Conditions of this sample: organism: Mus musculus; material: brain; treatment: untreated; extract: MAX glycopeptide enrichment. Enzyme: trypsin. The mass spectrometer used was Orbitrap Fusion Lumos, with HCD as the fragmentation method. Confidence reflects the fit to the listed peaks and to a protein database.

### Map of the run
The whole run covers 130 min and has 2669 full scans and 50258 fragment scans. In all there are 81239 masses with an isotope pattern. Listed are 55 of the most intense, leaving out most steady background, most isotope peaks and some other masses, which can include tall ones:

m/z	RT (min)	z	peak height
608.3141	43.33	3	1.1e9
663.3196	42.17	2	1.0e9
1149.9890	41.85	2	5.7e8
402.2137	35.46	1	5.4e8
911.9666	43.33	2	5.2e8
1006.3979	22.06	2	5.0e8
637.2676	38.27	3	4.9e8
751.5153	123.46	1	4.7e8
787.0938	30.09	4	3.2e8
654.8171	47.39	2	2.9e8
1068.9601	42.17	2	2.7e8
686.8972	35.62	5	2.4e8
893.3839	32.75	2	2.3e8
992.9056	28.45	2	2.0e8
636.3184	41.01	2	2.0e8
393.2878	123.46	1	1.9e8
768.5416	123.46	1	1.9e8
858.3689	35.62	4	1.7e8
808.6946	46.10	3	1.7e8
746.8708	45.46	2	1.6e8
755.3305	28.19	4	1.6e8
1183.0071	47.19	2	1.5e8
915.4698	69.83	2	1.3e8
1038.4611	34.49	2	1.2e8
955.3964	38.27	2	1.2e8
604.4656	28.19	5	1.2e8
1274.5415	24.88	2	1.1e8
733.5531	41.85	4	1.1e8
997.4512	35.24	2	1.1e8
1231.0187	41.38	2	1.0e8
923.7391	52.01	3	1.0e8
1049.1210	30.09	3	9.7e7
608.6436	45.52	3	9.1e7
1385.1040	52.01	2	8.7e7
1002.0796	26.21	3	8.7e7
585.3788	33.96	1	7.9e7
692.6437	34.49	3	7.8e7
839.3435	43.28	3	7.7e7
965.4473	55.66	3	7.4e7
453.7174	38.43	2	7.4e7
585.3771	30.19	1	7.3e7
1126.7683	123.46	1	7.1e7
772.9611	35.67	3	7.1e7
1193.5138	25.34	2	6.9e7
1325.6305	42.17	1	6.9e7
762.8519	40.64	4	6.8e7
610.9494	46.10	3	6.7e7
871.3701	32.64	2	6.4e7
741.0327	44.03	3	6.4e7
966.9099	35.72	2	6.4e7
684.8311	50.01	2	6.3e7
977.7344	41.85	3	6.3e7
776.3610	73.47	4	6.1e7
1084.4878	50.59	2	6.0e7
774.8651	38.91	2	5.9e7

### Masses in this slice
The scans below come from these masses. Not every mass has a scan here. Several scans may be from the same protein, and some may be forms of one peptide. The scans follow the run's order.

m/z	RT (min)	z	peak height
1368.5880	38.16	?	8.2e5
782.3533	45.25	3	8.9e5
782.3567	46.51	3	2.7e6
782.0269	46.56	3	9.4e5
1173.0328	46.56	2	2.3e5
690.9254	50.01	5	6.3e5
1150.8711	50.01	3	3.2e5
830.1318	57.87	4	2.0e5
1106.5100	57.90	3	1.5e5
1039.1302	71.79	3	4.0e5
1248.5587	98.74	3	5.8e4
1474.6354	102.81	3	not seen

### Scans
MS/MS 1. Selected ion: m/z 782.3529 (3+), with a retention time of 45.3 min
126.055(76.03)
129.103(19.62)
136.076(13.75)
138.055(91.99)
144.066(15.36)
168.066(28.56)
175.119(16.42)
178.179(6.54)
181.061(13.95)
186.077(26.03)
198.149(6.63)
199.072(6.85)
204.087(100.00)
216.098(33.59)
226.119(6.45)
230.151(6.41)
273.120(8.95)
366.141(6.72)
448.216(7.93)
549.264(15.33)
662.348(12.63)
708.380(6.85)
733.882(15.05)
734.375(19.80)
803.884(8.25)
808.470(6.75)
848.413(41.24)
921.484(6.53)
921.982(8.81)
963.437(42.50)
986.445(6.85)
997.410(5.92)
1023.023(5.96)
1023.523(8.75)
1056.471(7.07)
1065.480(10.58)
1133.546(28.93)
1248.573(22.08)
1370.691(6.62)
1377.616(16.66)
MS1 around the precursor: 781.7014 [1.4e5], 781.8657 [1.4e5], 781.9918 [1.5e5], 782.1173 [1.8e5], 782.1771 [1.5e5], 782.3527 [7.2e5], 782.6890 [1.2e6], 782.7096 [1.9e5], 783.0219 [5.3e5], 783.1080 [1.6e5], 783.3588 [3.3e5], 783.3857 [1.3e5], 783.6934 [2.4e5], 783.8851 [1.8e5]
Match: SQGTYSDTKEN[+0.9840]GIN[+0.9840]GELTSADR, probability 99%
Source protein: Microtubule-associated protein 2 (Map2, P20357)
Peak identities: 136.076 immonium Y; 175.119 y1; 199.072 b2-NH3; 216.098 b2; 273.120 b3; 448.216 y4; 549.264 y5; 662.348 y6; 803.884 y15 2+; 848.413 y8; 963.437 y9; 986.445 y18 2+; 1056.471 y20-H2O 2+; 1065.480 y20 2+; 1133.546 y11; 1248.573 y12; 1377.616 y13

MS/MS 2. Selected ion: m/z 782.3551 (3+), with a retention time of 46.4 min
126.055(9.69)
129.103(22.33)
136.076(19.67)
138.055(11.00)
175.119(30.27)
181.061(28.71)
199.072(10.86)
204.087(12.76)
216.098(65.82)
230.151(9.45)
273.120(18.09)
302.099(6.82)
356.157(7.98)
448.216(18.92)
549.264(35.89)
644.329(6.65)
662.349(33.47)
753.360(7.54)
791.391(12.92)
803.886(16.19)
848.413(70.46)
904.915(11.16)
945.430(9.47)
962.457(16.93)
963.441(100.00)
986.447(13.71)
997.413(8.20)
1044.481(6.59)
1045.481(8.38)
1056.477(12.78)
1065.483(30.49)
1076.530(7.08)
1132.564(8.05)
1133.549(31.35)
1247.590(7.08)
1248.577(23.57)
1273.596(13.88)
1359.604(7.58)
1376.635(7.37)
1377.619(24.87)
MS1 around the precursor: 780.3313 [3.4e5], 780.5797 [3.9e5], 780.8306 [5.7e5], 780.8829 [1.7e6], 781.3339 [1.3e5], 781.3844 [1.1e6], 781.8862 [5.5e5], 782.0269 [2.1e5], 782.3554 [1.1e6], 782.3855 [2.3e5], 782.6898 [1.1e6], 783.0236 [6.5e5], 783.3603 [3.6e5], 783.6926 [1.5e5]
Same precursor as scan 1. The peaks in common include that scan's y8, y9, y11, y12, y13, y15 2+, y18 2+ and y20 2+.
Match: SQGTYSDTKEN[+0.9840]GIN[+0.9840]GELTSADR, probability 98%
Source protein: Microtubule-associated protein 2 (Map2, P20357)
Peak identities: 136.076 immonium Y; 175.119 y1; 199.072 b2-NH3; 216.098 b2; 230.151 internal TK; 273.120 b3; 302.099 internal EN[+0.9840]G; 356.157 b4-H2O; 448.216 y4; 549.264 y5; 662.349 y6; 753.360 y14 2+; 791.391 y7; 803.886 y15 2+; 848.413 y8; 904.915 y17 2+; 945.430 y9-H2O; 963.441 y9; 986.447 y18 2+; 1056.477 y20-H2O 2+; 1065.483 y20 2+; 1076.530 y10; 1133.549 y11; 1248.577 y12; 1359.604 y13-H2O; 1377.619 y13

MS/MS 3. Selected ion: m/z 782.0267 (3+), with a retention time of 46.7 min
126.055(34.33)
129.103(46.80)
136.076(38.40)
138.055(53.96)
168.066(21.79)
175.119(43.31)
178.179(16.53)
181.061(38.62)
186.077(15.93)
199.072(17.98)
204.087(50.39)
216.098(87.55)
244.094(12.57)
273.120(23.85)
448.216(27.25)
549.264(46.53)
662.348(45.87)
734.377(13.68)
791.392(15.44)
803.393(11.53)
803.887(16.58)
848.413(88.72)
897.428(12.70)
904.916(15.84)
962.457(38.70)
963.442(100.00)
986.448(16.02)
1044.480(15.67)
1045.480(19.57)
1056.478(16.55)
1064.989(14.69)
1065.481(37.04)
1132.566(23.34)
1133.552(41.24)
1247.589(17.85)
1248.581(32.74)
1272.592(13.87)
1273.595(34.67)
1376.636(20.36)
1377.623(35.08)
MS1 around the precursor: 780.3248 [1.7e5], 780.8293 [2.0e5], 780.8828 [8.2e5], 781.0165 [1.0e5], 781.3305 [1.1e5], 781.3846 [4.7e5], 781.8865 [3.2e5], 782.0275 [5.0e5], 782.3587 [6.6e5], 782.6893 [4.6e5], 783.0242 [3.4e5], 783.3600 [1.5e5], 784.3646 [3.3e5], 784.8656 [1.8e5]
Relative to scan 1, this peptide measures about 0.98 Da lighter. Recurring here: that scan's b2, b3, y1, y4, y5, y6 and y8. Moved by the same mass, divided by the ion's charge: that scan's y9 to 962.457, y11 to 1132.566, y12 to 1247.589, y13 to 1376.636, y15 2+ to 803.393.
Match: SQGTYSDTKEN[+0.9840]GINGELTSADR, probability 65% or SQGTYSDTKENGIN[+0.9840]GELTSADR, probability 30%
Source protein: Microtubule-associated protein 2 (Map2, P20357)
Peak identities, taking the likeliest candidate: 136.076 immonium Y; 175.119 y1; 199.072 b2-NH3; 216.098 b2; 273.120 b3; 448.216 y4; 549.264 y5; 662.348 y6; 791.392 y7; 803.393 y15 2+; 848.413 y8; 962.457 y9; 1056.478 y20-NH3 2+; 1064.989 y20 2+; 1132.566 y11; 1247.589 y12; 1376.636 y13

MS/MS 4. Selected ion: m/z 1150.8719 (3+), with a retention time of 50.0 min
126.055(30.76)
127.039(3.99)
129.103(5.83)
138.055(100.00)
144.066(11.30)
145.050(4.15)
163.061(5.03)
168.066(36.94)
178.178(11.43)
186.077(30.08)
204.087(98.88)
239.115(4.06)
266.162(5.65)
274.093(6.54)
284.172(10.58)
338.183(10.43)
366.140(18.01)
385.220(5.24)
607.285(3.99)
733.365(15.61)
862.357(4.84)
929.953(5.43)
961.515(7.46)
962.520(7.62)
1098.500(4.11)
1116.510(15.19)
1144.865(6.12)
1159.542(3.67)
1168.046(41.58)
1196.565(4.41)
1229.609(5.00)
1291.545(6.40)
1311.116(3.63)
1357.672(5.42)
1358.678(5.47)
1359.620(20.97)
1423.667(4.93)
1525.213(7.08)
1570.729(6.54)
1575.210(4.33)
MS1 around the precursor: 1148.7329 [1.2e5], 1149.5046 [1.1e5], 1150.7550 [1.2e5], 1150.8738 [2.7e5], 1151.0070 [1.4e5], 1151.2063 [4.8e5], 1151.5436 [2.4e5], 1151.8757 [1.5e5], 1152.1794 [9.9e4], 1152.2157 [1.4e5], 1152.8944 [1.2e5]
Match: SREESSGEGSGVEILANRPYTDGPGGN[+0.9840]GQYTHK, probability 90%
Source protein: Membrane-associated phosphatidylinositol transfer protein 1 (Pitpnm1, O35954)
Peak identities: 129.103 y1-H2O; 266.162 y2-H2O; 284.172 y2; 385.220 y3; 733.365 y6; 862.357 b8; 929.953 b18 2+; 1098.500 y11-H2O; 1116.510 y11; 1144.865 p-H2O 3+; 1159.542 b22-NH3 2+; 1168.046 b22 2+; 1196.565 b23 2+; 1291.545 b13; 1359.620 b27 2+; 1570.729 b16-H2O; 1575.210 b31-H2O 2+

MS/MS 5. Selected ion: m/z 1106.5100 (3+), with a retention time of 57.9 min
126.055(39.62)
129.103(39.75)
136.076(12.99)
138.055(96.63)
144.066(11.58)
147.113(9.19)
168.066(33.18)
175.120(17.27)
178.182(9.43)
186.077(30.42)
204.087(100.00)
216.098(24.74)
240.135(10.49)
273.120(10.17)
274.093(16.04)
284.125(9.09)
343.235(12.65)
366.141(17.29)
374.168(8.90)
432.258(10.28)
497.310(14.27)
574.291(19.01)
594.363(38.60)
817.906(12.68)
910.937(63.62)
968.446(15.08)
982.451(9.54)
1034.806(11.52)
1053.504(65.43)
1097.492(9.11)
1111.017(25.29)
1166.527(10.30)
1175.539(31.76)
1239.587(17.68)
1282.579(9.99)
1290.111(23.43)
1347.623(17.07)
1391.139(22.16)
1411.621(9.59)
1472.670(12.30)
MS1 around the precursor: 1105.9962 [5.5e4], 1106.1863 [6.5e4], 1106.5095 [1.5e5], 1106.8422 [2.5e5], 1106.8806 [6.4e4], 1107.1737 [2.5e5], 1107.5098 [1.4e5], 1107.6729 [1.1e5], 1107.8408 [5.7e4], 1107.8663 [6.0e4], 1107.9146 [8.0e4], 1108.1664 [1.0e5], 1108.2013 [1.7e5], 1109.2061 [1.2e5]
Against scan 2, this peptide measures about 972.46 Da heavier. Shared peaks include that scan's b2, b3 and y1. Moved by the same mass, divided by the ion's charge: scan 2's y14 2+ to 1239.587 (y23 2+ here), y15 2+ to 1290.111 (y24 2+ here), y17 2+ to 1391.139 (y26 2+ here), y18 2+ to 1472.670 (y27 2+ here).
Match: SQGTYSDTKEN[+0.9840]GIN[+0.9840]GELTSADRETAEEVSAR, probability 99%
Source protein: Microtubule-associated protein 2 (Map2, P20357)
Peak identities: 136.076 immonium Y; 175.120 y1; 216.098 b2; 273.120 b3; 374.168 b4; 432.258 y4; 574.291 y10 2+; 817.906 y15 2+; 910.937 y17 2+; 1034.806 y29 3+; 1053.504 y20 2+; 1111.017 y21 2+; 1166.527 y22-H2O 2+; 1175.539 y22 2+; 1239.587 y23 2+; 1290.111 y24 2+; 1347.623 y25 2+; 1391.139 y26 2+; 1472.670 y27 2+

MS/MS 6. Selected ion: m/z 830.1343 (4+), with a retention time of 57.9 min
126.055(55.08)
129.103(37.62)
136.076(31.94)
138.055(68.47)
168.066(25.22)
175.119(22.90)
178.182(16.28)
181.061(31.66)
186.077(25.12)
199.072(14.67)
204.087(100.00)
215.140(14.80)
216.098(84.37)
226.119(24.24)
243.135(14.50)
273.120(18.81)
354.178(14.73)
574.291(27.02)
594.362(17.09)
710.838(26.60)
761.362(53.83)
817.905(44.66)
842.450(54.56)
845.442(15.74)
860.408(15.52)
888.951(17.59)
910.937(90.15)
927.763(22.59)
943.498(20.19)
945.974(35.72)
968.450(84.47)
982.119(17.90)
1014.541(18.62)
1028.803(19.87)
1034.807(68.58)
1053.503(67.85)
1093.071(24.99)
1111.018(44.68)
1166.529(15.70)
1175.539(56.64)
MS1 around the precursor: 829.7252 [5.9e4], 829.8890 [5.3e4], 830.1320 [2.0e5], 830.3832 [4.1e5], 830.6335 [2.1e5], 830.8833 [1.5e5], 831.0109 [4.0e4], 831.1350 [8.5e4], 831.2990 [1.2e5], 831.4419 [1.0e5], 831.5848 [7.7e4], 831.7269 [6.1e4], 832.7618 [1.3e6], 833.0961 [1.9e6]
The same neutral mass as scan 5, in a different charge state and at about the same time. The peaks in common include that scan's y1, y10 2+, y15 2+, y17 2+, y20 2+, y21 2+, y22 2+ and y29 3+.
Match: SQGTYSDTKEN[+0.9840]GIN[+0.9840]GELTSADRETAEEVSAR, probability 85%
Source protein: Microtubule-associated protein 2 (Map2, P20357)
Peak identities: 136.076 immonium Y; 175.119 y1; 199.072 b2-NH3; 215.140 internal LT; 216.098 b2; 243.135 internal EL; 273.120 b3; 574.291 y10 2+; 710.838 y13 2+; 761.362 y14 2+; 817.905 y15 2+; 860.408 y24 3+; 910.937 y17 2+; 927.763 y26 3+; 982.119 y27 3+; 1034.807 y29 3+; 1053.503 y20 2+; 1111.018 y21 2+; 1166.529 y22-H2O 2+; 1175.539 y22 2+

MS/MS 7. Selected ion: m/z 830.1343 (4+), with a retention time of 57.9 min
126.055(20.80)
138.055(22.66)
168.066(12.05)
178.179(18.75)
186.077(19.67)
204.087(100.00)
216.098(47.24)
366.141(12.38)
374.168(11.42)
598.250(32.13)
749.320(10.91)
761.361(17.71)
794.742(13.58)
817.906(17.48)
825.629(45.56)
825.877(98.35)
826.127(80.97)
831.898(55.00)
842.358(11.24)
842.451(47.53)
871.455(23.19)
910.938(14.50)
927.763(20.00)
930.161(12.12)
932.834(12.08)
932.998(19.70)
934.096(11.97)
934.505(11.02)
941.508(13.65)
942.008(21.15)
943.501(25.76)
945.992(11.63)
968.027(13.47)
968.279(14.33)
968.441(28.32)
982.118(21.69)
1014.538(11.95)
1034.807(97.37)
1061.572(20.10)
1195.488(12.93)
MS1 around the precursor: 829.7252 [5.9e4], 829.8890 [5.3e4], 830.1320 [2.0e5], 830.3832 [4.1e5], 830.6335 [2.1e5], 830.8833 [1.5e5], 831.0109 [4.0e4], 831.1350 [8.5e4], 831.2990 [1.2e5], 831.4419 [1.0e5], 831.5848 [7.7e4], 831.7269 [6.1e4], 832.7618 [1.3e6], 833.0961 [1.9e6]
Match: SQGTYSDTKEN[+0.9840]GIN[+0.9840]GELTSADRETAEEVSAR, probability 35%
Source protein: Microtubule-associated protein 2 (Map2, P20357), if the peptide is right
Peak identities: 216.098 b2; 374.168 b4; 749.320 b14 2+; 761.361 y14 2+; 817.906 y15 2+; 825.629 p-H2O 4+; 825.877 p-NH3 4+; 826.127 p-NH3 4+ 13C; 842.358 b16 2+; 910.938 y17 2+; 927.763 y26 3+; 968.441 b9; 982.118 y27 3+; 1034.807 y29 3+; 1195.488 b11-NH3

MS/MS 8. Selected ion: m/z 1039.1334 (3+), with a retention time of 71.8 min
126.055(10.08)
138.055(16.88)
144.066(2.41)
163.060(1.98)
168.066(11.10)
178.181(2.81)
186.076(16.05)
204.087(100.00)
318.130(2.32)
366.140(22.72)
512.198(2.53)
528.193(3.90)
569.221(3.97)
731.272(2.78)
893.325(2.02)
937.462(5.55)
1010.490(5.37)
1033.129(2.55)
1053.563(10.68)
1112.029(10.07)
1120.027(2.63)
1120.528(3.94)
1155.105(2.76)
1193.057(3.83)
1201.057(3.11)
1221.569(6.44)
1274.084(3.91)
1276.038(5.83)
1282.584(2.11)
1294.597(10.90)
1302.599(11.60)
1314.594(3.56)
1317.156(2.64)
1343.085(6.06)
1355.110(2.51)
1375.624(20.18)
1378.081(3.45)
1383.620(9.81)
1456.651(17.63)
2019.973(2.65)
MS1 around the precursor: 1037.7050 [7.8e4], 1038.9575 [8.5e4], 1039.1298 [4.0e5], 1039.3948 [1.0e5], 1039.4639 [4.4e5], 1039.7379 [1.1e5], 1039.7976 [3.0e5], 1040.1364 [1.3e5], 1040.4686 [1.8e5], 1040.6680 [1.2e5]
Match: unassigned

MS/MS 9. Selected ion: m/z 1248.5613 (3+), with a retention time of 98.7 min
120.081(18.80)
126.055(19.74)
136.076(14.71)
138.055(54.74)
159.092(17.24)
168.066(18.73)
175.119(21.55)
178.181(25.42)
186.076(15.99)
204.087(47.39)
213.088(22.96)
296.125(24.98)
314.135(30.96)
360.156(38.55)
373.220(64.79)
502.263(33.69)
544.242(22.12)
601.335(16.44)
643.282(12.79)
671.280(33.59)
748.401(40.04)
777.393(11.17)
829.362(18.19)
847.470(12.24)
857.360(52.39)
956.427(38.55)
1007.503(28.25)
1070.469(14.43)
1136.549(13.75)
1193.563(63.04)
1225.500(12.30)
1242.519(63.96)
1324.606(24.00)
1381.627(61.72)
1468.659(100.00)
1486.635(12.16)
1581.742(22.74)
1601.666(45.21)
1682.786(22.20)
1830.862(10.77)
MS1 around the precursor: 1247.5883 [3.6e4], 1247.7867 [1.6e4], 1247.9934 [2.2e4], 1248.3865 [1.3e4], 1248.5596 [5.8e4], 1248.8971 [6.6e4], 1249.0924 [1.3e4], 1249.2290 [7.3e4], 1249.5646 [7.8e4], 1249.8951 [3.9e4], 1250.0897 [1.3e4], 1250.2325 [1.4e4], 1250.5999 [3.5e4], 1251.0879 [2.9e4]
Match: VGDDFHWVNGDPFDPDTFTISGMGEC[+57.0215]VFVEPTR, probability 99%
Source protein: C-type lectin domain family 2 member L (Clec2l, P0C7M9)
Peak identities: 120.081 immonium F; 159.092 immonium W; 175.119 y1; 213.088 internal DP; 296.125 internal PDT-H2O; 314.135 internal PDT; 360.156 internal DPF; 373.220 y3; 502.263 y4; 601.335 y5; 643.282 a6; 671.280 b6; 748.401 y6; 829.362 a7; 847.470 y7; 857.360 b7; 956.427 b8; 1007.503 y8; 1070.469 b9; 1136.549 y9; 1193.563 y10; 1225.500 b11-NH3; 1242.519 b11; 1324.606 y11; 1381.627 y12; 1468.659 y13; 1486.635 b13; 1581.742 y14; 1601.666 b14; 1682.786 y15

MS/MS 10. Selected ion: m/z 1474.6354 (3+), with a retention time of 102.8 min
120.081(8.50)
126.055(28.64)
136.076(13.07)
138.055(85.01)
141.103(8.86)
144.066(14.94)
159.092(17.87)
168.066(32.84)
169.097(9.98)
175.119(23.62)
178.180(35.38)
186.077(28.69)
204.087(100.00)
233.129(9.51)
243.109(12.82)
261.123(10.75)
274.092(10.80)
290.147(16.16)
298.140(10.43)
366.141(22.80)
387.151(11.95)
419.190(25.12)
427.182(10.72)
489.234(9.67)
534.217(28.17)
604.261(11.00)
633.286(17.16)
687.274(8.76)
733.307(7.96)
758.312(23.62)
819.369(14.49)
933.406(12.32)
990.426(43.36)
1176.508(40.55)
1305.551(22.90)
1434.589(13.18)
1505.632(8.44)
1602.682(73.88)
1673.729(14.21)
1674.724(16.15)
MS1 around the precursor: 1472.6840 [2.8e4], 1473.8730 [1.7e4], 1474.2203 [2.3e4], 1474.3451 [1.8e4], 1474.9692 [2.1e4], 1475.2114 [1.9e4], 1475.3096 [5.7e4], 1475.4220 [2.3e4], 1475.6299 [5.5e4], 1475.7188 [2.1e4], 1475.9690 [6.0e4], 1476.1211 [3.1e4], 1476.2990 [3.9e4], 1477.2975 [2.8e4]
Match: NQPYIDDEWSGLNGLSSADPSSDWNAPAEEWGNWVDEDR, probability 90%
Source protein: Protein LYRIC (Mtdh, Q80WJ7)
Peak identities: 136.076 immonium Y; 141.103 internal AP-CO; 159.092 immonium W; 169.097 internal AP; 175.119 y1; 233.129 internal PY-CO; 243.109 b2; 261.123 internal PY; 290.147 y2; 298.140 internal PAE; 387.151 internal DPSS; 419.190 y3; 427.182 internal PAEE; 489.234 internal PYID; 534.217 y4; 604.261 internal PYIDD; 633.286 y5; 687.274 internal PSSDWN; 733.307 internal PYIDDE; 819.369 y6; 933.406 y7; 990.426 y8; 1176.508 y9; 1305.551 b11; 1434.589 y11; 1505.632 y12; 1602.682 y13; 1673.729 y14; 1674.724 y14 13C

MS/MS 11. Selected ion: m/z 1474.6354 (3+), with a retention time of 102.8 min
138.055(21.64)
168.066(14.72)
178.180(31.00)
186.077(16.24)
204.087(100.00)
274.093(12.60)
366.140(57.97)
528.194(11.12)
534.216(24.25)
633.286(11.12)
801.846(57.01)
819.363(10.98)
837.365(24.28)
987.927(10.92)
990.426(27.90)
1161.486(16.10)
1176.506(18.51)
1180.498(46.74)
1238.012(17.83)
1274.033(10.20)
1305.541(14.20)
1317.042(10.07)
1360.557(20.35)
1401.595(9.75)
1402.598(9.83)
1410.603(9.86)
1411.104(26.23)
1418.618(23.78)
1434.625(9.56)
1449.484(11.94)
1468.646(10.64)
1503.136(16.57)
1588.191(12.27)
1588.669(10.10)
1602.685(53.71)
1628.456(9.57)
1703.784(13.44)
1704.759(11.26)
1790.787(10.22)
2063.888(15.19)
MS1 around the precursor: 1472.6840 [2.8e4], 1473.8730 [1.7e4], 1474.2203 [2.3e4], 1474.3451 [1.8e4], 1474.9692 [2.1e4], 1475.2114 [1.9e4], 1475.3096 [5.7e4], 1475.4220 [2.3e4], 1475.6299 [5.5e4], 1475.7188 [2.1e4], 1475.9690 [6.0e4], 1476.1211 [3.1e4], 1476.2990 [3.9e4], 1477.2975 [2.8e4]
Same precursor as scan 10 and at about the same time. Shared peaks include that scan's b11, y4, y5, y6, y8, y9 and y13.
Match: NQPYIDDEWSGLNGLSSADPSSDWNAPAEEWGNWVDEDR, probability 90%
Source protein: Protein LYRIC (Mtdh, Q80WJ7)
Peak identities: 534.216 y4; 633.286 y5; 801.846 y13 2+; 819.363 y6; 837.365 y14 2+; 990.426 y8; 1161.486 b9; 1176.506 y9; 1180.498 y20 2+; 1238.012 y21 2+; 1305.541 b11; 1317.042 y23 2+; 1360.557 y24 2+; 1401.595 b12-NH3; 1402.598 b12-NH3 13C; 1418.618 b12; 1602.685 y13

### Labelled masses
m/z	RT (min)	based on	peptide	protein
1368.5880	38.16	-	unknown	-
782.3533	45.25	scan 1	SQGTYSDTKEN[+0.9840]GIN[+0.9840]GELTSADR	Map2
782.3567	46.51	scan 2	SQGTYSDTKEN[+0.9840]GIN[+0.9840]GELTSADR	Map2
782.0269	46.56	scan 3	SQGTYSDTKEN[+0.9840]GINGELTSADR (site uncertain)	Map2
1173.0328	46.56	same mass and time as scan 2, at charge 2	SQGTYSDTKEN[+0.9840]GIN[+0.9840]GELTSADR	Map2
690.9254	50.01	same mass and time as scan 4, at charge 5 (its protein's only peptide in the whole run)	SREESSGEGSGVEILANRPYTDGPGGN[+0.9840]GQYTHK	Pitpnm1 (rests on one peptide)
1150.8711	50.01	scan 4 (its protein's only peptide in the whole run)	SREESSGEGSGVEILANRPYTDGPGGN[+0.9840]GQYTHK	Pitpnm1 (rests on one peptide)
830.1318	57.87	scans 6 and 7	SQGTYSDTKEN[+0.9840]GIN[+0.9840]GELTSADRETAEEVSAR	Map2
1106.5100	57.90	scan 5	SQGTYSDTKEN[+0.9840]GIN[+0.9840]GELTSADRETAEEVSAR	Map2
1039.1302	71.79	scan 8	unknown	-
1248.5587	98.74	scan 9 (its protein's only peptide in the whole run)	VGDDFHWVNGDPFDPDTFTISGMGEC[+57.0215]VFVEPTR	Clec2l (rests on one peptide)
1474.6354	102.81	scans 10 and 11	NQPYIDDEWSGLNGLSSADPSSDWNAPAEEWGNWVDEDR	Mtdh

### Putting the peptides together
- Scans 1, 2, 3, 5 and 6: 2 peptides of Microtubule-associated protein 2 (Map2, P20357). These scans cover residues 63-93 of its 1828 residues. Scan 7 may belong here too.